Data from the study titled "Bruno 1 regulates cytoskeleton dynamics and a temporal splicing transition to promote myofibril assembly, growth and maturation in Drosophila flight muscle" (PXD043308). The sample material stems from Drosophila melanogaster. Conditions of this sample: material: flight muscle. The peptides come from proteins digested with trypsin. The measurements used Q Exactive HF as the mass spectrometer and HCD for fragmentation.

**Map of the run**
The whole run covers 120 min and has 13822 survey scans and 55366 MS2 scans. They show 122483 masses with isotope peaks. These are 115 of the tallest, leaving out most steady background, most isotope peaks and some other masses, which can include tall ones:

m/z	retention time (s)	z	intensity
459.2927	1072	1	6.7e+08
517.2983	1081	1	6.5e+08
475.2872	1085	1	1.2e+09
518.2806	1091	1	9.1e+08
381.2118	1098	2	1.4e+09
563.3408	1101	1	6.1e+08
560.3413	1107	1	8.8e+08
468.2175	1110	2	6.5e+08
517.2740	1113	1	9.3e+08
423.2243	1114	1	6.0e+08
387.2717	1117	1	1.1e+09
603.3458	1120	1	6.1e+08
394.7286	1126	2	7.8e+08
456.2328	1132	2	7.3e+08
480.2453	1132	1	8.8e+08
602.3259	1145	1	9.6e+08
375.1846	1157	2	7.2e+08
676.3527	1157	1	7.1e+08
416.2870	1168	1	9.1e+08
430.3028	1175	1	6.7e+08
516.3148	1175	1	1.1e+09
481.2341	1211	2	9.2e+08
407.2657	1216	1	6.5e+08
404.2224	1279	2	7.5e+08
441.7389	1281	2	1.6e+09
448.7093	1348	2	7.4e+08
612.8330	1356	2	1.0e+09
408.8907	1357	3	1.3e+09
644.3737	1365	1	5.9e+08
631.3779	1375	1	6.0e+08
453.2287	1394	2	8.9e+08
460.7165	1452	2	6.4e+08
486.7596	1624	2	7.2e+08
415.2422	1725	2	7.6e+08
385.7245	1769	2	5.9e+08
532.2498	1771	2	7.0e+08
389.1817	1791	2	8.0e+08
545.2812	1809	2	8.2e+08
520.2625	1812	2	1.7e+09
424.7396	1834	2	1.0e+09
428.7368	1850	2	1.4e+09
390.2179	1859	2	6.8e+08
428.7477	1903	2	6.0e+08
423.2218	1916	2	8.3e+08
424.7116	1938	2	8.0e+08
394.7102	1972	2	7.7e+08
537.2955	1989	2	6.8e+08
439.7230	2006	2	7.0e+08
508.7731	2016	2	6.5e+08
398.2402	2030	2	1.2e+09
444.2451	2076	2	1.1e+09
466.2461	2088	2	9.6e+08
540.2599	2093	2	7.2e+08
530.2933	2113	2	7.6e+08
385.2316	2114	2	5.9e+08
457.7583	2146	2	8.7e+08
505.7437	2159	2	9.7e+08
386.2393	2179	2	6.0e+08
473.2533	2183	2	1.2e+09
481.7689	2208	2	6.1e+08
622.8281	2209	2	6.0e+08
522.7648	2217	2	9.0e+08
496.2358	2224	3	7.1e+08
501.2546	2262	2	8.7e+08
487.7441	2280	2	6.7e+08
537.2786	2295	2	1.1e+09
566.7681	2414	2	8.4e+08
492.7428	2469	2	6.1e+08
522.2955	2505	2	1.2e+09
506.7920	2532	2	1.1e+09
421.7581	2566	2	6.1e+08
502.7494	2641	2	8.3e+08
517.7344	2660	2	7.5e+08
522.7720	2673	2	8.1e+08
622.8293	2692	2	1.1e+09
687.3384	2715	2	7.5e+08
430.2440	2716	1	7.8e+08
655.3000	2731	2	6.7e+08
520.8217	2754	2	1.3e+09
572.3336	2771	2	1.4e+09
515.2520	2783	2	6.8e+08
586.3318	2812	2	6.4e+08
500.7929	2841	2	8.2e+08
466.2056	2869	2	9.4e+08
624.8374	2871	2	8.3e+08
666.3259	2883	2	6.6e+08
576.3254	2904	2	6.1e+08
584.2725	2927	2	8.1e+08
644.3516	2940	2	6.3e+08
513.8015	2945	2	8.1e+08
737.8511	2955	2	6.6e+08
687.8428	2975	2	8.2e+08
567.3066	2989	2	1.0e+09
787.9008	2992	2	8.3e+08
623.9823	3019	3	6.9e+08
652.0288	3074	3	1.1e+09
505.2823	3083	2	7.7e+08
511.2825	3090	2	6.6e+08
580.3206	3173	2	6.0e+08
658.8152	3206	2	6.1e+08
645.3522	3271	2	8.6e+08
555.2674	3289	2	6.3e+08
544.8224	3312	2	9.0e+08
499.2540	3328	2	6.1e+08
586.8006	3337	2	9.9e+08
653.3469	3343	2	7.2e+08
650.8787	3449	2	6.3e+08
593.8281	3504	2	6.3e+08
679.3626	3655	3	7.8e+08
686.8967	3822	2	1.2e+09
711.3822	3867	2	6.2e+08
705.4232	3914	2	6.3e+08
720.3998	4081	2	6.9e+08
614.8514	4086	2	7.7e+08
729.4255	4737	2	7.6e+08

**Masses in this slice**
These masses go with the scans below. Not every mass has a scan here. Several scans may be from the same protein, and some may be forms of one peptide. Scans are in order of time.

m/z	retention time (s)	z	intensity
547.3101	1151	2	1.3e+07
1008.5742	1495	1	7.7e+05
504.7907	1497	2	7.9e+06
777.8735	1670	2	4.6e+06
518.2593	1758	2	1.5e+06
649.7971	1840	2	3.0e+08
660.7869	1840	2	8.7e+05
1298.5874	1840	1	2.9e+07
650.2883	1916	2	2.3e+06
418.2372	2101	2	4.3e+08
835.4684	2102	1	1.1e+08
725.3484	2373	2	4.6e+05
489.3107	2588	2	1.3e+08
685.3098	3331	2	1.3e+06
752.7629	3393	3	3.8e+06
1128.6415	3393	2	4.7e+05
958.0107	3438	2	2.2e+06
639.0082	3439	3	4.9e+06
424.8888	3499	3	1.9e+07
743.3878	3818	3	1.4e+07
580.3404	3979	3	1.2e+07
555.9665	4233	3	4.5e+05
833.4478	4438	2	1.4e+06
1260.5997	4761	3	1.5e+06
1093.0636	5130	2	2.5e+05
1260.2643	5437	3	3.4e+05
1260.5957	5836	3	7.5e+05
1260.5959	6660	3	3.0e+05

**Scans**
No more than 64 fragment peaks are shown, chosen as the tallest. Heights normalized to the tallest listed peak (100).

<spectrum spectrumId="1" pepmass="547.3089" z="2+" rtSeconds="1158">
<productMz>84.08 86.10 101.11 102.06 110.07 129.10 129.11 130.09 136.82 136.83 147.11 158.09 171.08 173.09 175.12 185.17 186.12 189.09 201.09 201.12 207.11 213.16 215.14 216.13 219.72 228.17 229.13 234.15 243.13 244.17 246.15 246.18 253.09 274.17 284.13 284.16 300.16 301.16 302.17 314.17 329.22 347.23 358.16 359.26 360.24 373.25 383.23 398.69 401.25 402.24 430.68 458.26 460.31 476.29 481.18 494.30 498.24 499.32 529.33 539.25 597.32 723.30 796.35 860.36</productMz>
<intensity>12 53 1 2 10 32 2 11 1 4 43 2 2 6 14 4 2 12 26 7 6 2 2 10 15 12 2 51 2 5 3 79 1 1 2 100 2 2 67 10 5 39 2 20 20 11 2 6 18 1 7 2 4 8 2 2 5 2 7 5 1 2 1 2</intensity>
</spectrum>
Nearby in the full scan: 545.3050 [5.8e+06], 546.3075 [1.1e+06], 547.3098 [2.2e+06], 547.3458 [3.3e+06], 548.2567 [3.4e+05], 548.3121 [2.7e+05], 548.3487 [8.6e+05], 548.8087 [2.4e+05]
What each peak is: 147.11 (y1), 234.15 (y2), 347.23 (y3), 494.30 (y4), 186.12 (b2), 129.10 (y1-H2O), 130.09 (y1-NH3), 216.13 (y2-H2O), 329.22 (y3-H2O), 476.29 (y4-H2O), 101.11 (a1), 84.08 (imm K-NH3), 86.10 (imm L/I), 102.06 (imm E)
Peptide: KGWVEFISK
Probability correct: 55%
Could also be: something unlisted (confidence 45%)
Protein: Activator of basal transcription 1 (CG6999-RA, D0IQM8), if the peptide is right

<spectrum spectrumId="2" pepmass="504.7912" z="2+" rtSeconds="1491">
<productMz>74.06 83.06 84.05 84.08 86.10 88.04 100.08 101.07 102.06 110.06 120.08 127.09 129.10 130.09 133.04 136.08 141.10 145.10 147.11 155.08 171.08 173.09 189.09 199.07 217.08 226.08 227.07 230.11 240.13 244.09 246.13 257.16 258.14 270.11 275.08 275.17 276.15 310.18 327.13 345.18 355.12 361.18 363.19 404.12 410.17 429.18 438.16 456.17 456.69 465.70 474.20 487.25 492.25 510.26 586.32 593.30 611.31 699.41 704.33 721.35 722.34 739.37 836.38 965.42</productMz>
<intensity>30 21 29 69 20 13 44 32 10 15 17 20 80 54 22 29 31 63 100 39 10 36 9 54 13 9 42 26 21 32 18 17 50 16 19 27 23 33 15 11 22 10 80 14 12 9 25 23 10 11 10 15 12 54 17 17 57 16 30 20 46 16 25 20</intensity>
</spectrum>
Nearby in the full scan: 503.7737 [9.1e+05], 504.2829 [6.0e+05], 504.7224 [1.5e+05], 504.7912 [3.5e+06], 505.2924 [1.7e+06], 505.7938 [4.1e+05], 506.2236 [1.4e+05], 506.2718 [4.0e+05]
What each peak is: 147.11 (y1), 310.18 (y2), 258.14 (b2), 586.32 (b5), 699.41 (b6), 129.10 (y1-H2O), 130.09 (y1-NH3), 240.13 (b2-H2O), 84.05 (imm E-H2O), 84.08 (imm K-NH3), 86.10 (imm L/I), 102.06 (imm E), 136.08 (imm Y)
Peptide: KEAEKLYK
Probability correct: 95%
Could also be: none
Protein: Big bang, isoform C (bbg, Q9VUE8)

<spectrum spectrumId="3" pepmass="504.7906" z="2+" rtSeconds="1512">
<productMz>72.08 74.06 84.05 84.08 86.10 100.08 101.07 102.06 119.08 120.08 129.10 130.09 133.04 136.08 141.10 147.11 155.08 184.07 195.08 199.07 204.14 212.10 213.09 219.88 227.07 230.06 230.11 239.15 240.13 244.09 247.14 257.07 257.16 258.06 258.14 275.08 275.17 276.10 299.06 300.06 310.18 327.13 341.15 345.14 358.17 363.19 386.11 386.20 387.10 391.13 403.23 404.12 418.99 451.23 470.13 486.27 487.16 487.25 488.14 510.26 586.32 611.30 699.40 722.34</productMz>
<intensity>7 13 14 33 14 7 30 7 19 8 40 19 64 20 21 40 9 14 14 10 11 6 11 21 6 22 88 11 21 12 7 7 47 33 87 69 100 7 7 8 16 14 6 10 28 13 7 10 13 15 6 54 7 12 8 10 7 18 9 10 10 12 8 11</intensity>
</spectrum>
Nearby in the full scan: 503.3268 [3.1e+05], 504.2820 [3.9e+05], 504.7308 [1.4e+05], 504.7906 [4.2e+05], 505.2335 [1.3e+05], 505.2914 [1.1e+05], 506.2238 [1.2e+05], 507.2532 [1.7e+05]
Same precursor as scan 2 and at about the same time. Recurring here: that scan's b2, b5, b6, y1 and y2.
What each peak is: 147.11 (y1), 310.18 (y2), 258.14 (b2), 586.32 (b5), 699.40 (b6), 129.10 (y1-H2O), 130.09 (y1-NH3), 240.13 (b2-H2O), 84.05 (imm E-H2O), 84.08 (imm K-NH3), 86.10 (imm L/I), 102.06 (imm E), 136.08 (imm Y)
Peptide: KEAEKLYK
Probability correct: 95%
Could also be: none
Protein: Big bang, isoform C (bbg, Q9VUE8)

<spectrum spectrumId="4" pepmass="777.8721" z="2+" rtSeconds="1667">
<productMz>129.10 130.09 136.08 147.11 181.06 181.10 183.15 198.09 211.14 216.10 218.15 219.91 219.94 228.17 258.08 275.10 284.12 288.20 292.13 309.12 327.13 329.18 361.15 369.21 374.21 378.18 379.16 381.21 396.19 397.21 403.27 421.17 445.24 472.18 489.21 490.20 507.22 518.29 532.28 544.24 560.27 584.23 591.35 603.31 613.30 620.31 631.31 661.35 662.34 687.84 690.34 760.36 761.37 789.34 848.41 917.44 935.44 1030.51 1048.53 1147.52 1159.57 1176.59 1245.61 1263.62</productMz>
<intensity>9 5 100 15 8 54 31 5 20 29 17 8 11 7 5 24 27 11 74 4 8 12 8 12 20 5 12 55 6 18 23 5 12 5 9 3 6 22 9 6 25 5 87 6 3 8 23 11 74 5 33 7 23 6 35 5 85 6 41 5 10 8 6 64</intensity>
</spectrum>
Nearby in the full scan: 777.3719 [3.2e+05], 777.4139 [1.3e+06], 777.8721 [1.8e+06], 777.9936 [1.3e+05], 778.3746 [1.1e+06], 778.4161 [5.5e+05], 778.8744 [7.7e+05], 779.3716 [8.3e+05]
What each peak is: 147.11 (y1), 218.15 (y2), 403.27 (y3), 518.29 (y4), 690.34 (y6), 761.37 (y7), 848.41 (y8), 935.44 (y9), 1048.53 (y10), 1176.59 (y11), 1263.62 (y12), 292.13 (b2), 379.16 (b3), 507.22 (b4), 620.31 (b5), 129.10 (y1-H2O), 130.09 (y1-NH3), 917.44 (y9-H2O), 1030.51 (y10-H2O), 1159.57 (y11-NH3), 1245.61 (y12-H2O), 275.10 (b2-NH3), 361.15 (b3-H2O), 489.21 (b4-H2O), 198.09 (QS-H2O internal), 216.10 (QS internal), 329.18 (SQL internal), 136.08 (imm Y)
Peptide: YQSQLSSAGDDK[+57.0215]AK
Probability correct: 75%
Could also be: something unlisted (confidence 25%)
Protein: ATP synthase F(1) complex subunit delta, mitochondrial (ATPsyndelta, Q9W2X6), if the peptide is right

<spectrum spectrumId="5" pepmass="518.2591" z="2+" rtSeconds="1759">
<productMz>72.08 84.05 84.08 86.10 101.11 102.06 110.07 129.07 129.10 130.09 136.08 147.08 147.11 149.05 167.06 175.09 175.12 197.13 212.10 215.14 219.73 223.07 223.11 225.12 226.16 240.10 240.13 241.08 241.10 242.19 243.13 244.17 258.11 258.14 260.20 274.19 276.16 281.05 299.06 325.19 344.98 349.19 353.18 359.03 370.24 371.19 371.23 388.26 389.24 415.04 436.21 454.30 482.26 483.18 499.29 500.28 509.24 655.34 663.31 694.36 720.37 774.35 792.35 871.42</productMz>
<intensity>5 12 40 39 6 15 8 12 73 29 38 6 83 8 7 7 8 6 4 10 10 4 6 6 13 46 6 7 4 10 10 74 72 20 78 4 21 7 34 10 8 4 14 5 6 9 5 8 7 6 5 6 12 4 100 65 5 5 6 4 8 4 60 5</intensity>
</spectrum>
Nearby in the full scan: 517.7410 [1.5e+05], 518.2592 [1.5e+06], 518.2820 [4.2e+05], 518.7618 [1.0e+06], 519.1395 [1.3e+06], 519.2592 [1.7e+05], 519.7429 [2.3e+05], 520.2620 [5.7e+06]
What each peak is: 147.11 (y1), 244.17 (y2), 792.35 (b6), 129.10 (y1-H2O), 130.09 (y1-NH3), 226.16 (y2-H2O), 774.35 (b6-H2O), 436.21 (b7-H2O++), 102.06 (a1), 84.05 (imm E-H2O), 84.08 (imm K-NH3), 86.10 (imm L/I), 101.11 (imm K), 136.08 (imm Y)
Peptide: ERDLYDPK
Probability correct: 70%
Could also be: something unlisted (confidence 30%)
Protein: LD45195p (Non2, Q9VZY0), if the peptide is right

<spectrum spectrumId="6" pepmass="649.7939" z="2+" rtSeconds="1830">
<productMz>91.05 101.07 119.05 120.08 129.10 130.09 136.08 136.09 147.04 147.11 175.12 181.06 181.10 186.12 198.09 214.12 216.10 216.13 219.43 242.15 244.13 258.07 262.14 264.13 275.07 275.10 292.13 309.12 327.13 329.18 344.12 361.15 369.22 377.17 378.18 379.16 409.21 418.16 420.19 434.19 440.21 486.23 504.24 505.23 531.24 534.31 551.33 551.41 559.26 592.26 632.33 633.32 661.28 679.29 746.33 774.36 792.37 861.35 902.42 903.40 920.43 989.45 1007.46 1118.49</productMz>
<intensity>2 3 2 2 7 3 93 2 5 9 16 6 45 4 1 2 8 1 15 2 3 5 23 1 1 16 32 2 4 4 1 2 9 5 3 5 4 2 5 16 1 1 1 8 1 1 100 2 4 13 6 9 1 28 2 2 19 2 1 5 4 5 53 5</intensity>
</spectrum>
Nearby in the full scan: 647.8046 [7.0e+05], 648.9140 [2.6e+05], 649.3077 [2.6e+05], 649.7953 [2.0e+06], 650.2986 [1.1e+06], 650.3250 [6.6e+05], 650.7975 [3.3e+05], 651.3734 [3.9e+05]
What each peak is: 147.11 (y1), 262.14 (y2), 377.17 (y3), 434.19 (y4), 505.23 (y5), 592.26 (y6), 679.29 (y7), 792.37 (y8), 920.43 (y9), 1007.46 (y10), 504.24 (y10++), 292.13 (b2), 379.16 (b3), 129.10 (y1-H2O), 130.09 (y1-NH3), 244.13 (y2-H2O), 661.28 (y7-H2O), 774.36 (y8-H2O), 902.42 (y9-H2O), 903.40 (y9-NH3), 989.45 (y10-H2O), 1118.49 (y11-NH3), 559.26 (y11-H2O++), 275.10 (b2-NH3), 361.15 (b3-H2O), 264.13 (a2), 198.09 (QS-H2O internal), 216.10 (QS internal), 242.15 (QL internal), 329.18 (SQL internal), 101.07 (imm Q), 136.08 (imm Y)
Peptide: YQSQLSSAGDDK
Probability correct: 99%
Could also be: none
Protein: ATP synthase F(1) complex subunit delta, mitochondrial (ATPsyndelta, Q9W2X6)

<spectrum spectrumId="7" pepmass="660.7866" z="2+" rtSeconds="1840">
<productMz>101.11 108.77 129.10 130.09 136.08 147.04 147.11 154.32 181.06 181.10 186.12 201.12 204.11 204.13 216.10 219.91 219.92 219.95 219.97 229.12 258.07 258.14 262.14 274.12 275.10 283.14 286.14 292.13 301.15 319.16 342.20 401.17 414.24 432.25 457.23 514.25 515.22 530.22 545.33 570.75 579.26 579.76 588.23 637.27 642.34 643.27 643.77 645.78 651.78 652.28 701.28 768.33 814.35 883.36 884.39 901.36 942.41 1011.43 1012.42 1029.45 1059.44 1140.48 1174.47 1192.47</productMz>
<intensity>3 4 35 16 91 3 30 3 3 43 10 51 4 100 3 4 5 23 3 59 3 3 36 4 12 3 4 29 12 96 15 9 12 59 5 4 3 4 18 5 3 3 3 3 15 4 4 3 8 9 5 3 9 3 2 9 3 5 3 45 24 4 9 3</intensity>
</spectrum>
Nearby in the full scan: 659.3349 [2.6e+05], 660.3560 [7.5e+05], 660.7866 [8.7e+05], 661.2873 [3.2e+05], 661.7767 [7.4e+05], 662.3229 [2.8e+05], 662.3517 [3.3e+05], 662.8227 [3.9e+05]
Compared with scan 6, the neutral mass is about 21.99 Da heavier. The peaks in common include scan 6's b2, y1 and y2. Shifted by that mass: that scan's y7 to 701.28, y8 to 814.35, y9 to 942.41, y10 to 1029.45.
What each peak is: 147.11 (y1), 262.14 (y2), 701.28 (y7), 814.35 (y8), 942.41 (y9), 1029.45 (y10), 579.26 (y11++), 292.13 (b2), 1059.44 (b10), 1174.47 (b11), 129.10 (y1-H2O), 130.09 (y1-NH3), 1011.43 (y10-H2O), 1012.42 (y10-NH3), 1140.48 (y11-NH3), 570.75 (y11-NH3++), 274.12 (b2-H2O), 275.10 (b2-NH3), 651.78 (p-H2O++), 652.28 (p-NH3++), 216.10 (SAG internal), 101.11 (imm K), 136.08 (imm Y), 579.76 (y11++ M+1)
Peptide: YQSQLSSAGDDK with a sodium ion in place of a proton (+21.982 Da) (unlocalised)
Probability correct: 90%
Could also be: none
Protein: ATP synthase F(1) complex subunit delta, mitochondrial (ATPsyndelta, Q9W2X6)

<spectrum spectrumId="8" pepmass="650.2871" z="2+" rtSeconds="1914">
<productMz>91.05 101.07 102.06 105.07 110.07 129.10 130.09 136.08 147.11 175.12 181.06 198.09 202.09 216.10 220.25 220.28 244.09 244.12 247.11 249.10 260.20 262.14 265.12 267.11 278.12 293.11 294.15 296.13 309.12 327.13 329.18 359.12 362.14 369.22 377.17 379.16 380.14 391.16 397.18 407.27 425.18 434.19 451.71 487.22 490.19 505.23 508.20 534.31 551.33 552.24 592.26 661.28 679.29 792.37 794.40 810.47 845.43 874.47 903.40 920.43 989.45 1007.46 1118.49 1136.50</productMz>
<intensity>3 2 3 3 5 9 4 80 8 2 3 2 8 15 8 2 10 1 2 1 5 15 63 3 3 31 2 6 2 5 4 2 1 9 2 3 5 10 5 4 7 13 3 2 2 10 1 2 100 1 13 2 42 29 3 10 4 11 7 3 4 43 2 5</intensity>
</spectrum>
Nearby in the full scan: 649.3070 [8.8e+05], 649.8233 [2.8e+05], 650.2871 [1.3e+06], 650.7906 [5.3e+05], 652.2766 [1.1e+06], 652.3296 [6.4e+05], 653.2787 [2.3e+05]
Compared with scan 6, this peptide measures about 0.99 Da heavier. Recurring here: scan 6's y3, y4, y5, y6, y7, y8, y9 and y10. Shifted by that mass: scan 6's b2 to 293.11, b3 to 380.14.
What each peak is: 147.11 (y1), 262.14 (y2), 377.17 (y3), 434.19 (y4), 505.23 (y5), 592.26 (y6), 679.29 (y7), 792.37 (y8), 920.43 (y9), 1007.46 (y10), 1136.50 (y11), 293.11 (b2), 380.14 (b3), 508.20 (b4), 129.10 (y1-H2O), 130.09 (y1-NH3), 487.22 (y5-H2O), 661.28 (y7-H2O), 903.40 (y9-NH3), 451.71 (y9-H2O++), 989.45 (y10-H2O), 1118.49 (y11-H2O), 362.14 (b3-H2O), 490.19 (b4-H2O), 265.12 (a2), 198.09 (SQ-H2O internal), 216.10 (SQ internal), 244.09 (AGD internal), 329.18 (SQL internal), 359.12 (AGDD internal), 101.07 (imm Q), 136.08 (imm Y)
Peptide: YQ[+0.9840]SQLSSAGDDK
Probability correct: 99%
Could also be: none
Protein: ATP synthase F(1) complex subunit delta, mitochondrial (ATPsyndelta, Q9W2X6)

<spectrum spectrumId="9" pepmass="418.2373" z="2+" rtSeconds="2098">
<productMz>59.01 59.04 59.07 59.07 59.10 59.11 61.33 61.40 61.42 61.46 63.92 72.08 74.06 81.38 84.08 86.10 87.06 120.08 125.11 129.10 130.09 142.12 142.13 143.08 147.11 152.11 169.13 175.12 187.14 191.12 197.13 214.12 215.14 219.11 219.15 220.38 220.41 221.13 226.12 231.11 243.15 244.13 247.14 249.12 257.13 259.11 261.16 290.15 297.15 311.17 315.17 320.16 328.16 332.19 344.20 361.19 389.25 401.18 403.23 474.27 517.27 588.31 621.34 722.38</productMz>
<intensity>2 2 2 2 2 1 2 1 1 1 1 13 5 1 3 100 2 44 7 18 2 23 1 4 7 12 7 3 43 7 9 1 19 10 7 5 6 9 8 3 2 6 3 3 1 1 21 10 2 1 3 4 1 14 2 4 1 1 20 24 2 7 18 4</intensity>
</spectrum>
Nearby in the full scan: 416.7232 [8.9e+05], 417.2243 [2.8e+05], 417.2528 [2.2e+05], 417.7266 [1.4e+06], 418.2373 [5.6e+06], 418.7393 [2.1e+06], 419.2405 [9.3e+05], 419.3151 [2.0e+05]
What each peak is: 147.11 (y1), 261.16 (y2), 332.19 (y3), 403.23 (y4), 474.27 (y5), 621.34 (y6), 311.17 (y6++), 722.38 (y7), 215.14 (b2), 129.10 (y1-H2O), 130.09 (y1-NH3), 243.15 (y2-H2O), 244.13 (y2-NH3), 315.17 (y3-NH3), 197.13 (b2-H2O), 344.20 (b3-H2O), 187.14 (a2), 143.08 (AA internal), 191.12 (FA-CO internal), 214.12 (AAA internal), 219.11 (FA internal), 221.13 (TF-CO internal), 231.11 (TF-H2O internal), 249.12 (TF internal), 257.13 (AAN internal), 290.15 (FAA internal), 320.16 (TFA internal), 328.16 (AAAN internal), 361.19 (FAAA internal), 74.06 (imm T), 84.08 (imm K-NH3), 86.10 (imm L/I), 87.06 (imm N), 120.08 (imm F)
Peptide: LTFAAANK
Probability correct: 99%
Could also be: none
Protein: ATP synthase F(1) complex subunit delta, mitochondrial (ATPsyndelta, Q9W2X6)

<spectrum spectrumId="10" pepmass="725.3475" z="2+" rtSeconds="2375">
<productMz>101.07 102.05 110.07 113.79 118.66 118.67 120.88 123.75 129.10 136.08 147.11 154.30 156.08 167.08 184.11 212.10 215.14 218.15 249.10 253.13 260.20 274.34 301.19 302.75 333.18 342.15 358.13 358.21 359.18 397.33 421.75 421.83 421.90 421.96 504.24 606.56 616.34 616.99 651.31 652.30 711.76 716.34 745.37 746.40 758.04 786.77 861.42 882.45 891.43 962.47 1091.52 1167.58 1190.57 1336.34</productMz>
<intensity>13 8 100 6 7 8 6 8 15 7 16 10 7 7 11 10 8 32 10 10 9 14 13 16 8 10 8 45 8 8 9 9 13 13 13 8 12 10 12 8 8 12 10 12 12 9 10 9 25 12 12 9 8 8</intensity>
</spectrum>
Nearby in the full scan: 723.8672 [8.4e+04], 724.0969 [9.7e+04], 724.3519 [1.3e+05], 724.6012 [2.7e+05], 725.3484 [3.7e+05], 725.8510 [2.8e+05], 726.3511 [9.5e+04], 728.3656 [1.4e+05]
What each peak is: 147.11 (y1), 260.20 (y2), 891.43 (y9), 962.47 (y10), 1091.52 (y11), 1190.57 (y12), 359.18 (b3), 129.10 (y1-H2O), 652.30 (y13-H2O++), 342.15 (b3-NH3), 101.07 (a1), 716.34 (p-H2O++), 102.05 (imm E)
Peptide: QMVEATGGESEALK
Probability correct: 90%
Could also be: none
Protein: RE51716p (CG5789, A8WHL5)

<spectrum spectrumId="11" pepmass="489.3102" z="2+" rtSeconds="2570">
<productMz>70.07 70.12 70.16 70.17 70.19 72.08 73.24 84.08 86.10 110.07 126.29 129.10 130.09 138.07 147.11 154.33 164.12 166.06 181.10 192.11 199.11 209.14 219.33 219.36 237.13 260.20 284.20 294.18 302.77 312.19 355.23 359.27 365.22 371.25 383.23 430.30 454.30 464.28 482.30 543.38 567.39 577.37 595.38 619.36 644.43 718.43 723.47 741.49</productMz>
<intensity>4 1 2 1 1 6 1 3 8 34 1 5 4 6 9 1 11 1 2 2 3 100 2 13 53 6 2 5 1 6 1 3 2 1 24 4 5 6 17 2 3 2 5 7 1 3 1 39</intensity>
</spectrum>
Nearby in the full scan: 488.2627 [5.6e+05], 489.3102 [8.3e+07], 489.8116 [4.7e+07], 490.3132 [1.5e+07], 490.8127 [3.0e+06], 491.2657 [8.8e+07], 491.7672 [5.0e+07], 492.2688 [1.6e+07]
What each peak is: 147.11 (y1), 260.20 (y2), 359.27 (y3), 430.30 (y4), 543.38 (y5), 644.43 (y6), 741.49 (y7), 371.25 (y7++), 237.13 (b2), 619.36 (b6), 718.43 (b7), 129.10 (y1-H2O), 130.09 (y1-NH3), 723.47 (y7-H2O), 209.14 (a2), 181.10 (PT-H2O internal), 199.11 (PT internal), 284.20 (LAV internal), 294.18 (PTL-H2O internal), 312.19 (PTL internal), 383.23 (PTLA internal), 482.30 (PTLAV internal), 595.38 (PTLAVL internal), 70.07 (imm P), 72.08 (imm V), 84.08 (imm K-NH3), 86.10 (imm L/I), 110.07 (imm H)
Peptide: HVPTLAVLK
Probability correct: 99%
Could also be: none
Protein: ATP synthase F(1) complex subunit delta, mitochondrial (ATPsyndelta, Q9W2X6)

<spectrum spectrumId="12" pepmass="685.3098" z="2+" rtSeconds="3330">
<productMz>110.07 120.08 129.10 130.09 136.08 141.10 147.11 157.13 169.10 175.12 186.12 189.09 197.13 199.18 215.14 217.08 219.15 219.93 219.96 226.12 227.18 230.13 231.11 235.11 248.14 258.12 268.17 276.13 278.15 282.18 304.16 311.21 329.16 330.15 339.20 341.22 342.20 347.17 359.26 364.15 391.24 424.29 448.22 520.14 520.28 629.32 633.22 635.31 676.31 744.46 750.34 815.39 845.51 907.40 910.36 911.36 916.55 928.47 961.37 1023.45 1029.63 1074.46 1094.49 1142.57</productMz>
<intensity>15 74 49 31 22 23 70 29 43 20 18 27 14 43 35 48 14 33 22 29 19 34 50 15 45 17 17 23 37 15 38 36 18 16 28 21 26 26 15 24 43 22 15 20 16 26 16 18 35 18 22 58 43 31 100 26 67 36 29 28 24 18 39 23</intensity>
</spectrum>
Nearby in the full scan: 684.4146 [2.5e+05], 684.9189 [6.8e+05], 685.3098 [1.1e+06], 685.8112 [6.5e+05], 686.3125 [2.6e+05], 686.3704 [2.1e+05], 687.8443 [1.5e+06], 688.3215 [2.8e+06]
What each peak is: 147.11 (y1), 278.15 (y2), 391.24 (y3), 520.28 (y4), 635.31 (y5), 750.34 (y6), 910.36 (y7), 1023.45 (y8), 1094.49 (y9), 276.13 (b2), 347.17 (b3), 129.10 (y1-H2O), 130.09 (y1-NH3), 258.12 (b2-H2O), 329.16 (b3-H2O), 330.15 (b3-NH3), 961.37 (b8-H2O), 1074.46 (b9-H2O), 248.14 (a2), 676.31 (p-H2O++), 520.14 (C[+57.0215]DDE internal), 120.08 (imm F)
Peptide: QFAIC[+57.0215]DDELMK
Probability correct: 99%
Could also be: none
Protein: LD45195p (Non2, Q9VZY0)

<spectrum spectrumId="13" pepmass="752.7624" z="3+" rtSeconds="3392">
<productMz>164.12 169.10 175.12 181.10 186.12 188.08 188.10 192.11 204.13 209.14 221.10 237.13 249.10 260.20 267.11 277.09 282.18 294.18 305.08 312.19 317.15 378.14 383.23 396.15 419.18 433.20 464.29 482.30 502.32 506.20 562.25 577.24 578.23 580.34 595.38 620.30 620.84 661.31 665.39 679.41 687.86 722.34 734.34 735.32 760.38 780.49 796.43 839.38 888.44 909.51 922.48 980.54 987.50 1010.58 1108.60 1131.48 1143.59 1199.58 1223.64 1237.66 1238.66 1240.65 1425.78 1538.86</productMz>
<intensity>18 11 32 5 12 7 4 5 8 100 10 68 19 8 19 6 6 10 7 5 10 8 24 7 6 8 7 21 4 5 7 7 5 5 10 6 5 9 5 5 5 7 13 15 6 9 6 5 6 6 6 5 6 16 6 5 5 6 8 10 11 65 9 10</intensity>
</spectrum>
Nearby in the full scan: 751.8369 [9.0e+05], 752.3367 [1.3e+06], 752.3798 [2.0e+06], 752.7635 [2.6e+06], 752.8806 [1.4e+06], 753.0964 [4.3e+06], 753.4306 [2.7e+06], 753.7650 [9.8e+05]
Relative to scan 11, the neutral mass is about 1278.66 Da heavier. Recurring here: that scan's b2. Shifted by that mass, divided by the ion's charge: that scan's y1 to 1425.78 (y13 here), y2 to 1538.86 (y14 here), y7++ to 1010.58 (y19++ here).
What each peak is: 204.13 (y2), 433.20 (y4), 562.25 (y5), 661.31 (y6), 760.38 (y7), 888.44 (y8), 987.50 (y9), 1143.59 (y11), 1240.65 (y12), 620.84 (y12++), 1425.78 (y13), 1538.86 (y14), 1010.58 (y19++), 237.13 (b2), 186.12 (y2-H2O), 1223.64 (y12-NH3), 209.14 (a2), 294.18 (PTL-H2O internal), 312.19 (PTL internal), 383.23 (PTLA internal), 482.30 (PTLAV internal), 580.34 (PGVVQV internal), 595.38 (PTLAVL internal)
Peptide: HVPTLAVLK[+57.0215]PGVVQVVENDGK
Probability correct: 85%
Could also be: something unlisted (confidence 15%)
Protein: ATP synthase F(1) complex subunit delta, mitochondrial (ATPsyndelta, Q9W2X6)

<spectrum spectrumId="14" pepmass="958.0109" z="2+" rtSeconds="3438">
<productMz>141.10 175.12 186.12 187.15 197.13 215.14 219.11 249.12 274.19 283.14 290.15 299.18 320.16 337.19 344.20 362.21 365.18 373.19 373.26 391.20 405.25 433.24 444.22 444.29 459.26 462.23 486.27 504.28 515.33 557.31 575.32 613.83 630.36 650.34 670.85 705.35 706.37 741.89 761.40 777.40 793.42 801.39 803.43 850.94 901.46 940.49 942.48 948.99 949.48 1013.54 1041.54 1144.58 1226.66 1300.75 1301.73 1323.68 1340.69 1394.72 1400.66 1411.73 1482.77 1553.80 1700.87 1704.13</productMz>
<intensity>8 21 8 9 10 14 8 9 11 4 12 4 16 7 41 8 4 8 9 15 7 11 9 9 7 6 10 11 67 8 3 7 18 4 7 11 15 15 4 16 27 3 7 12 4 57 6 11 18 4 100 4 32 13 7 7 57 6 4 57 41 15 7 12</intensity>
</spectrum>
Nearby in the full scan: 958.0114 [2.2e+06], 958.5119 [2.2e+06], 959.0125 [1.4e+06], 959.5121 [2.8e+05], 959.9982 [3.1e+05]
Compared with scan 9, this peptide measures about 1079.55 Da heavier. The peaks in common include scan 9's b2. Moved by the same mass: that scan's y1 to 1226.66 (y10 here), y2 to 1340.69 (y11 here), y3 to 1411.73 (y12 here), y4 to 1482.77 (y13 here), y5 to 1553.80 (y14 here).
What each peak is: 175.12 (y1), 274.19 (y2), 373.26 (y3), 444.29 (y4), 515.33 (y5), 630.36 (y6), 793.42 (y7), 940.49 (y8), 1041.54 (y9), 1226.66 (y10), 613.83 (y10++), 1340.69 (y11), 670.85 (y11++), 1411.73 (y12), 706.37 (y12++), 1482.77 (y13), 741.89 (y13++), 1553.80 (y14), 777.40 (y14++), 1700.87 (y15), 850.94 (y15++), 901.46 (y16++), 215.14 (b2), 362.21 (b3), 433.24 (b4), 504.28 (b5), 575.32 (b6), 462.23 (y8-NH3++), 1323.68 (y11-NH3), 197.13 (b2-H2O), 344.20 (b3-H2O), 486.27 (b5-H2O), 557.31 (b6-H2O), 187.15 (a2), 405.25 (a4), 219.11 (FA internal), 249.12 (TF internal), 290.15 (FAA internal), 320.16 (TFA internal), 391.20 (TFAA internal)
Peptide: LTFAAANK[+57.0215]TFYDAAVVR
Probability correct: 90%
Could also be: none
Protein: ATP synthase F(1) complex subunit delta, mitochondrial (ATPsyndelta, Q9W2X6)

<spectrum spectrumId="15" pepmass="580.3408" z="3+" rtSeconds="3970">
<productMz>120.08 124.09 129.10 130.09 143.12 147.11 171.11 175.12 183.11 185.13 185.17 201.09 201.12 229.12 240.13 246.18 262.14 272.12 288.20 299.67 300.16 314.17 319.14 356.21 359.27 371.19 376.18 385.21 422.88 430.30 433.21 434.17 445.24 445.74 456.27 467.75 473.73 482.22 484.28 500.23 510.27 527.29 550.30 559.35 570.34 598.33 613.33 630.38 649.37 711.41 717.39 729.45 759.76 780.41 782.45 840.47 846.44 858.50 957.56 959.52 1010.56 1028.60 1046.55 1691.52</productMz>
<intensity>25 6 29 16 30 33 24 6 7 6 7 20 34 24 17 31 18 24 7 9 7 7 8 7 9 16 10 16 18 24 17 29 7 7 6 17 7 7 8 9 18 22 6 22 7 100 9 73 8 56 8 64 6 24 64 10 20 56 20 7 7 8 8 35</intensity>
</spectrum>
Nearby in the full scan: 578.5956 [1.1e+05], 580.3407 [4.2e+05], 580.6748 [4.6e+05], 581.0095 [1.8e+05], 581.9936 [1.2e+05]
What each peak is: 147.11 (y1), 246.18 (y2), 359.27 (y3), 430.30 (y4), 559.35 (y5), 630.38 (y6), 729.45 (y7), 858.50 (y8), 957.56 (y9), 1028.60 (y10), 527.29 (b5), 598.33 (b6), 299.67 (b6++), 711.41 (b7), 356.21 (b7++), 782.45 (b8), 1010.56 (b10), 129.10 (y1-H2O), 130.09 (y1-NH3), 240.13 (b2-NH3), 120.08 (b2-H2O++), 510.27 (b5-NH3), 143.12 (AV-CO internal), 171.11 (AV internal), 185.13 (AI internal), 201.09 (AE internal), 201.12 (VE-CO internal), 229.12 (VE internal), 272.12 (AEA internal), 300.16 (AVE internal), 314.17 (EAL internal), 371.19 (VAEA internal), 385.21 (AEAL internal)
Peptide: AK[+57.0215]AQAAIAVEVAEALVK
Probability correct: 55%
Could also be: [+57.0215]-AKAQAAIAVEVAEALVK (confidence 15%); something unlisted (confidence 30%)
Protein: ATP synthase F(1) complex subunit delta, mitochondrial (ATPsyndelta, Q9W2X6), if the peptide is right

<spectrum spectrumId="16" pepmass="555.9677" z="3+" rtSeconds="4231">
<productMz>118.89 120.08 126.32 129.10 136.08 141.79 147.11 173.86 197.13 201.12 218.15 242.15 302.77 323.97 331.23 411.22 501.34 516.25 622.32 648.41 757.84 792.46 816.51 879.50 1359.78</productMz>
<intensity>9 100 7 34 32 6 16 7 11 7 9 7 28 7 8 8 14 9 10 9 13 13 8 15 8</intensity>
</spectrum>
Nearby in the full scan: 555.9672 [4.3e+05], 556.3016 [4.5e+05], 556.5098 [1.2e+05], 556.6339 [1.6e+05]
What each peak is: 147.11 (y1), 218.15 (y2), 331.23 (y3), 501.34 (y5), 648.41 (y6), 792.46 (y8), 879.50 (y9), 242.15 (b2), 129.10 (y1-H2O), 201.12 (y2-NH3), 622.32 (b6-H2O), 197.13 (VP internal), 120.08 (imm F)
Peptide: QIDVPSFSGSFGILAK
Probability correct: 99%
Could also be: none
Protein: ATP synthase F(1) complex subunit delta, mitochondrial (ATPsyndelta, Q9W2X6)

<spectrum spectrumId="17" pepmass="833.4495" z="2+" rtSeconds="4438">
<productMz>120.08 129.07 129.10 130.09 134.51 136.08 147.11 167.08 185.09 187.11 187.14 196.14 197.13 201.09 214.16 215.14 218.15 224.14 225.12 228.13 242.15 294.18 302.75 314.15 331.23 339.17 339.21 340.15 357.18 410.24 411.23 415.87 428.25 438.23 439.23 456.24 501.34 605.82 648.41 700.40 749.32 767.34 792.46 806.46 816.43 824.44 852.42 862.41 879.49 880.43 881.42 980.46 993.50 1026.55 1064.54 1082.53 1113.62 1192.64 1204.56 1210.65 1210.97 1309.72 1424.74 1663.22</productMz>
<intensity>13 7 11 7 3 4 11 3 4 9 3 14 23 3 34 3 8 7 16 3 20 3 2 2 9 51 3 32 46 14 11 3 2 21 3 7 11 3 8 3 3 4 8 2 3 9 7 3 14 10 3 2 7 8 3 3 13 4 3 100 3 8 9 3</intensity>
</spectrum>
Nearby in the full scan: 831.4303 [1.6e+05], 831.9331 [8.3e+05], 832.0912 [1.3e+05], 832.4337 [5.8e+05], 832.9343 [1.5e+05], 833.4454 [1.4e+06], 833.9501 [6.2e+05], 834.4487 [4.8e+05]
Same neutral mass as scan 16, in a different charge state, but 3 min later. Recurring here: scan 16's b2, y1, y2, y3, y5, y6, y8 and y9.
What each peak is: 147.11 (y1), 218.15 (y2), 331.23 (y3), 501.34 (y5), 648.41 (y6), 792.46 (y8), 879.49 (y9), 1026.55 (y10), 1210.65 (y12), 605.82 (y12++), 1309.72 (y13), 1424.74 (y14), 242.15 (b2), 357.18 (b3), 456.24 (b4), 129.10 (y1-H2O), 130.09 (y1-NH3), 1192.64 (y12-H2O), 224.14 (b2-H2O), 225.12 (b2-NH3), 339.17 (b3-H2O), 340.15 (b3-NH3), 438.23 (b4-H2O), 1204.56 (b12-H2O), 214.16 (a2), 428.25 (a4), 824.44 (p-H2O++), 167.08 (PS-H2O internal), 185.09 (PS internal), 197.13 (VP internal), 120.08 (imm F)
Peptide: QIDVPSFSGSFGILAK
Probability correct: 99%
Could also be: none
Protein: ATP synthase F(1) complex subunit delta, mitochondrial (ATPsyndelta, Q9W2X6)

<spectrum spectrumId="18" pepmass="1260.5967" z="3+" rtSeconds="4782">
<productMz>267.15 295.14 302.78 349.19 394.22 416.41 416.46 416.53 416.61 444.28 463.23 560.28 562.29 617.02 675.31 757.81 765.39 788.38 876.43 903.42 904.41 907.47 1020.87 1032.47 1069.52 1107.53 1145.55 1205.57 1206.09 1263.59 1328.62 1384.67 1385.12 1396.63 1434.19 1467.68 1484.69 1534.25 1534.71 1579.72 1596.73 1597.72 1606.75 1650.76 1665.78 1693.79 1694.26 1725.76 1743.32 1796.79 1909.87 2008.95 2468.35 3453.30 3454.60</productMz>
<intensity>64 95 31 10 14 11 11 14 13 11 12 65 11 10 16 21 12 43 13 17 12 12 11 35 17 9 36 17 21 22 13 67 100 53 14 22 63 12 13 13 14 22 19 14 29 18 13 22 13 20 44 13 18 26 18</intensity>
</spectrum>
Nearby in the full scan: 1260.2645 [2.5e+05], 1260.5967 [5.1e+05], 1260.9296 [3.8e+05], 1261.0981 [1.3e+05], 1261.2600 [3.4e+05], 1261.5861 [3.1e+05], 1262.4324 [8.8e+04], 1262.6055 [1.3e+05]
What each peak is: 560.28 (y5), 675.31 (y6), 788.38 (y7), 903.42 (y8), 1032.47 (y9), 1145.55 (y10), 1396.63 (y12), 1467.68 (y13), 1596.73 (y14), 1725.76 (y15), 1796.79 (y16), 1909.87 (y17), 2008.95 (y18), 1069.52 (y19++), 1206.09 (y22++), 1263.59 (y23++), 1385.12 (y25++), 1534.71 (y28++), 1606.75 (y30++), 1693.79 (y32++), 1743.32 (y33++), 295.14 (b2), 394.22 (b3), 1579.72 (y14-NH3), 1597.72 (y30-H2O++), 463.23 (b4-H2O), 1107.53 (b11-H2O), 1694.26 (b32-H2O++), 267.15 (a2)
Peptide: FFVSSGSVTVNEDSSVQ[+0.9840]VLAEEAHNIEDIDANEAR
Probability correct: 85%
Could also be: FFVSSGSVTVN[+0.9840]EDSSVQVLAEEAHNIEDIDANEAR (confidence 5%)
Protein: ATP synthase F(1) complex subunit delta, mitochondrial (ATPsyndelta, Q9W2X6)

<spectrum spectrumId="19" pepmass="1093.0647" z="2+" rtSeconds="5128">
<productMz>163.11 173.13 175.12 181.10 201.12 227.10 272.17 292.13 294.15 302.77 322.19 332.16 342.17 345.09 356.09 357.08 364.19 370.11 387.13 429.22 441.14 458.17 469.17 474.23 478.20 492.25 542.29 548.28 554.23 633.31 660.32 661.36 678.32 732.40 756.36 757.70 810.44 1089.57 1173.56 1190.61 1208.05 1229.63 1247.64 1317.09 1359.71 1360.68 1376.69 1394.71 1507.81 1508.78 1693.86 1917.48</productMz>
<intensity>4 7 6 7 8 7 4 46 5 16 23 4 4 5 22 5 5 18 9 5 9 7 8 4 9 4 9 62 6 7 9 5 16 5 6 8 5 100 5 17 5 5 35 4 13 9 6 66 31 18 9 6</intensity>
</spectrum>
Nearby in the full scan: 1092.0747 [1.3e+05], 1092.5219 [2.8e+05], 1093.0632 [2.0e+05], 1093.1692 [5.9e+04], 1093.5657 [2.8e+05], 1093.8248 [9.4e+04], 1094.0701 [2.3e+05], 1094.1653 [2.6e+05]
What each peak is: 175.12 (y1), 322.19 (y2), 548.28 (y4), 661.36 (y5), 732.40 (y6), 1089.57 (y9), 1190.61 (y10), 1247.64 (y11), 1394.71 (y12), 1507.81 (y13), 1693.86 (y14), 201.12 (b2), 364.19 (b3), 492.25 (b4), 678.32 (b5), 1229.63 (y11-H2O), 1376.69 (y12-H2O), 474.23 (b4-H2O), 660.32 (b5-H2O), 173.13 (a2), 227.10 (PE internal), 292.13 (YQ internal), 332.16 (PYA internal), 542.29 (PPYAI internal)
Peptide: SIYQWIFGTPPYAIPEFR
Probability correct: 99%
Could also be: none
Protein: GH04238p (Dmel\CG5597, Q9W1H6)

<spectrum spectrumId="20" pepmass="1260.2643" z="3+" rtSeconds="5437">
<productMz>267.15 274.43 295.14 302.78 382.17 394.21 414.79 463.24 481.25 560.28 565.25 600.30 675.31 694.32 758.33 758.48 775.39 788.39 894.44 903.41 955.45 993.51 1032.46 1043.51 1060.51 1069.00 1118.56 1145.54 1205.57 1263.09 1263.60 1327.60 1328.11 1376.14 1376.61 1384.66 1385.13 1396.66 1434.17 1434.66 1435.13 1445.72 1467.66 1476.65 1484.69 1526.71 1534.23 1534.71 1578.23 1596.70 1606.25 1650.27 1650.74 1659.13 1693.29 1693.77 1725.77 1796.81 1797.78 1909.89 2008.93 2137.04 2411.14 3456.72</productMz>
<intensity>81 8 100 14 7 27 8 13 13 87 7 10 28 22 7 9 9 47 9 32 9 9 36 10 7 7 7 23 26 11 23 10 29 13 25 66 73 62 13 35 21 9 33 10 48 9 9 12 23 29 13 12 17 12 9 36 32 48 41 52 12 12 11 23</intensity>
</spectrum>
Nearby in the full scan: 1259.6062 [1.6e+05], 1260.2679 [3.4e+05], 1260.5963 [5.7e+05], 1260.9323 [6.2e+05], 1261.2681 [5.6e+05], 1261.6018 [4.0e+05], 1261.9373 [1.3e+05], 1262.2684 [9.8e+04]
Relative to scan 18, the neutral mass is about 1.00 Da lighter. Recurring here: that scan's y10, y12, y13, y14, y15, y16, y17 and y18. Moved by the same mass, divided by the ion's charge: scan 18's y19++ to 1069.00, y22++ to 1205.57, y23++ to 1263.09, y28++ to 1534.23, y30++ to 1606.25.
What each peak is: 560.28 (y5), 675.31 (y6), 788.39 (y7), 903.41 (y8), 1032.46 (y9), 1145.54 (y10), 1396.66 (y12), 1467.66 (y13), 1596.70 (y14), 1725.77 (y15), 1796.81 (y16), 1909.89 (y17), 955.45 (y17++), 2008.93 (y18), 2137.04 (y19), 1069.00 (y19++), 1118.56 (y20++), 1205.57 (y22++), 1263.09 (y23++), 1327.60 (y24++), 1384.66 (y25++), 1434.17 (y26++), 1484.69 (y27++), 1534.23 (y28++), 1606.25 (y30++), 1693.29 (y32++), 295.14 (b2), 394.21 (b3), 481.25 (b4), 1060.51 (y19-NH3++), 1376.14 (y25-NH3++), 463.24 (b4-H2O), 694.32 (b7-H2O), 894.44 (b9-H2O), 993.51 (b10-H2O), 1693.77 (b32-H2O++), 267.15 (a2), 1263.60 (y23++ M+1), 1328.11 (y24++ M+1), 1434.66 (y26++ M+1)
Peptide: FFVSSGSVTVNEDSSVQVLAEEAHNIEDIDANEAR
Probability correct: 99%
Could also be: none
Protein: ATP synthase F(1) complex subunit delta, mitochondrial (ATPsyndelta, Q9W2X6)

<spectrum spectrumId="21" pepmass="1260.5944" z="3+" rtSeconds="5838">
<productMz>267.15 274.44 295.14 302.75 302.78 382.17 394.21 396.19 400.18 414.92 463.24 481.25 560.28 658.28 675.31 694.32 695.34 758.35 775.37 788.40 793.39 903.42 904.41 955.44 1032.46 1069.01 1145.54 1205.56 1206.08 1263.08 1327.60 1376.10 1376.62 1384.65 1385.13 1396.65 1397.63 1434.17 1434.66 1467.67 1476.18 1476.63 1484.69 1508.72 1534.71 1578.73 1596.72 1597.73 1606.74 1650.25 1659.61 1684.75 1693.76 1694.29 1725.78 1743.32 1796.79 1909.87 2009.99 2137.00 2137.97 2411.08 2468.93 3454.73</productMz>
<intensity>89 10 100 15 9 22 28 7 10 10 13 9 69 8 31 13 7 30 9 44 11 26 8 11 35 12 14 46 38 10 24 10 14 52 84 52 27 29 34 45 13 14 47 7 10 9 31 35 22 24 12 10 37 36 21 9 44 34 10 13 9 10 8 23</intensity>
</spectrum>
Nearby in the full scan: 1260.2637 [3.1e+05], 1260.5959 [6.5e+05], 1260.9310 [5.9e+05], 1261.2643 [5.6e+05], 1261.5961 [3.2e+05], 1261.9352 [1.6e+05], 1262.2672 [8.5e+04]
The same precursor as scan 18, but 18 min later. A modification may sit on another residue here, which would move the fragments between the two sites. The peaks in common include scan 18's y15, y16, y17, y25++, y28++, y30++, y32++ and y33++.
What each peak is: 560.28 (y5), 675.31 (y6), 788.40 (y7), 903.42 (y8), 1032.46 (y9), 1145.54 (y10), 1396.65 (y12), 1467.67 (y13), 1596.72 (y14), 1725.78 (y15), 1796.79 (y16), 1909.87 (y17), 955.44 (y17++), 2137.00 (y19), 1069.01 (y19++), 1205.56 (y22++), 1263.08 (y23++), 1327.60 (y24++), 1385.13 (y25++), 1434.66 (y26++), 1534.71 (y28++), 1606.74 (y30++), 1650.25 (y31++), 1693.76 (y32++), 1743.32 (y33++), 295.14 (b2), 394.21 (b3), 481.25 (b4), 658.28 (y6-NH3), 1578.73 (y14-H2O), 1376.10 (y25-H2O++), 1376.62 (y25-NH3++), 1476.18 (y27-H2O++), 1597.73 (y30-H2O++), 1684.75 (y32-H2O++), 463.24 (b4-H2O), 694.32 (b7-H2O), 793.39 (b8-H2O), 1694.29 (b32-H2O++), 267.15 (a2)
Peptide: FFVSSGSVTVN[+0.9840]EDSSVQVLAEEAHNIEDIDANEAR
Probability correct: 95%
Could also be: none
Protein: ATP synthase F(1) complex subunit delta, mitochondrial (ATPsyndelta, Q9W2X6)

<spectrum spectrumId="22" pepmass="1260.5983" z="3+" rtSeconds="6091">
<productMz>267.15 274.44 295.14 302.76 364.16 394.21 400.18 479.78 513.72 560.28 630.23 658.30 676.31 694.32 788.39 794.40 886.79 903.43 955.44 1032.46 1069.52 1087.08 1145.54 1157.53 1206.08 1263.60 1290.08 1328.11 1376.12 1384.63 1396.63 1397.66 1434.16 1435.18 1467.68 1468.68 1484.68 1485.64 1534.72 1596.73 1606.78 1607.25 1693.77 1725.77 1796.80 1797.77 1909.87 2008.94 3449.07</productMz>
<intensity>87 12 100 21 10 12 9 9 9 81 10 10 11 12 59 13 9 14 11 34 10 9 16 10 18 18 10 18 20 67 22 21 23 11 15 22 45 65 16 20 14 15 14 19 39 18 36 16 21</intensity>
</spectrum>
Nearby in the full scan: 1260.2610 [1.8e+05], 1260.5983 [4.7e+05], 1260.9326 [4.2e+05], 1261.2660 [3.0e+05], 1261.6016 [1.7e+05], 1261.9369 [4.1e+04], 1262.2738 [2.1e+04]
What each peak is: 560.28 (y5), 788.39 (y7), 903.43 (y8), 1032.46 (y9), 1145.54 (y10), 1396.63 (y12), 1467.68 (y13), 1596.73 (y14), 1725.77 (y15), 1796.80 (y16), 1909.87 (y17), 955.44 (y17++), 2008.94 (y18), 1384.63 (y25++), 1434.16 (y26++), 1484.68 (y27++), 295.14 (b2), 394.21 (b3), 1376.12 (y25-NH3++), 694.32 (b7-H2O), 1693.77 (b32-H2O++), 267.15 (a2), 1468.68 (y13 M+1)
Peptide: FFVSSGSVTVNEDSSVQVLAEEAHNIEDIDANEAR picked at isotope +1
Probability correct: 70%
Could also be: FFVSSGSVTVNEDSSVQ[+0.9840]VLAEEAHNIEDIDANEAR (confidence 15%)
Protein: ATP synthase F(1) complex subunit delta, mitochondrial (ATPsyndelta, Q9W2X6)

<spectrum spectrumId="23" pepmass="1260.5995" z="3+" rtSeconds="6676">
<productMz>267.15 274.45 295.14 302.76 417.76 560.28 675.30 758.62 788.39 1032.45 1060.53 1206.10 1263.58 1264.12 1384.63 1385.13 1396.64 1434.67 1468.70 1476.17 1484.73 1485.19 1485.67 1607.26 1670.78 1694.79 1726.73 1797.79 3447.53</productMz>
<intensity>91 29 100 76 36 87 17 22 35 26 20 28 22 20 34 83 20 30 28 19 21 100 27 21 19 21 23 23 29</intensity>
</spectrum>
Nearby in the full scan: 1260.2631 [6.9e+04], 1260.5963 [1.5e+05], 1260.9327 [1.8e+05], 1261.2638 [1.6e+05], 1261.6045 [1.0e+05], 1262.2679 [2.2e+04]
What each peak is: 560.28 (y5), 675.30 (y6), 788.39 (y7), 1032.45 (y9), 1726.73 (y15), 1797.79 (y16), 1263.58 (y23++), 1385.13 (y25++), 1434.67 (y26++), 1485.19 (y27++), 295.14 (b2), 1476.17 (y27-H2O++), 1694.79 (b32-NH3++), 267.15 (a2)
Peptide: FFVSSGSVTVNEDSSVQVLAEEAHN[+0.9840]IEDIDANEAR
Probability correct: 20%
Could also be: FFVSSGSVTVNEDSSVQ[+0.9840]VLAEEAHNIEDIDANEAR (confidence 15%); something unlisted (confidence 65%)
Protein: ATP synthase F(1) complex subunit delta, mitochondrial (ATPsyndelta, Q9W2X6), if the peptide is right

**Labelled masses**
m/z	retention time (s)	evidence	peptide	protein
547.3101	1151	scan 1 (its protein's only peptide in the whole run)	KGWVEFISK (uncertain)	Activator of basal transcription 1 (D0IQM8), if the peptide is right (rests on one peptide)
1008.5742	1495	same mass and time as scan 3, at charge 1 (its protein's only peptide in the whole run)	KEAEKLYK	bbg (rests on one peptide)
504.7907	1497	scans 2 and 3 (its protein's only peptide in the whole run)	KEAEKLYK	bbg (rests on one peptide)
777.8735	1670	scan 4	YQSQLSSAGDDK[+57.0215]AK (uncertain)	ATPsyndelta, if the peptide is right
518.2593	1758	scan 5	ERDLYDPK (uncertain)	Non2, if the peptide is right
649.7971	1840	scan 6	YQSQLSSAGDDK	ATPsyndelta
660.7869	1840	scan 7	YQSQLSSAGDDK + a sodium ion in place of a proton (+21.982 Da) (site open)	ATPsyndelta
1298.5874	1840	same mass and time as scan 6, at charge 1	YQSQLSSAGDDK	ATPsyndelta
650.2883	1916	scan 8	YQ[+0.9840]SQLSSAGDDK	ATPsyndelta
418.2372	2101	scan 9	LTFAAANK	ATPsyndelta
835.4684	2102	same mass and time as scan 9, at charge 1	LTFAAANK	ATPsyndelta
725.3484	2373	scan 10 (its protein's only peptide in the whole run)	QMVEATGGESEALK	RE51716p (A8WHL5) (rests on one peptide)
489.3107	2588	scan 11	HVPTLAVLK	ATPsyndelta
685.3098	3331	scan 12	QFAIC[+57.0215]DDELMK	Non2
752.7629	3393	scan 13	HVPTLAVLK[+57.0215]PGVVQVVENDGK	ATPsyndelta
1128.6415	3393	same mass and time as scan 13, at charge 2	HVPTLAVLK[+57.0215]PGVVQVVENDGK	ATPsyndelta
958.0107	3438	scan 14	LTFAAANK[+57.0215]TFYDAAVVR	ATPsyndelta
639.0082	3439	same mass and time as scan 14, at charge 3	LTFAAANK[+57.0215]TFYDAAVVR	ATPsyndelta
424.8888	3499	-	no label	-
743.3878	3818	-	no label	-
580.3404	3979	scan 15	AK[+57.0215]AQAAIAVEVAEALVK (uncertain)	ATPsyndelta, if the peptide is right
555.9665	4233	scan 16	QIDVPSFSGSFGILAK	ATPsyndelta
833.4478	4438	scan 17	QIDVPSFSGSFGILAK	ATPsyndelta
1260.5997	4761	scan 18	FFVSSGSVTVNEDSSVQ[+0.9840]VLAEEAHNIEDIDANEAR (site uncertain)	ATPsyndelta
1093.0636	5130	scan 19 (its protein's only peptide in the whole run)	SIYQWIFGTPPYAIPEFR	GH04238p (Q9W1H6) (rests on one peptide)
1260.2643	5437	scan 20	FFVSSGSVTVNEDSSVQVLAEEAHNIEDIDANEAR	ATPsyndelta
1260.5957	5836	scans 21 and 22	FFVSSGSVTVN[+0.9840]EDSSVQVLAEEAHNIEDIDANEAR	ATPsyndelta
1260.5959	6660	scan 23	FFVSSGSVTVNEDSSVQVLAEEAHN[+0.9840]IEDIDANEAR (only a guess)	ATPsyndelta, if the peptide is right

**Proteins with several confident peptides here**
- Scans 6, 7, 8, 9, 11, 13, 14, 16, 17, 18, 20, 21 and 22: 7 peptides of ATP synthase F(1) complex subunit delta, mitochondrial (ATPsyndelta, Q9W2X6). These scans cover residues 29-82, 86-120 and 126-137 of its 157 residues. Scans 4, 15 and 23 may belong here too.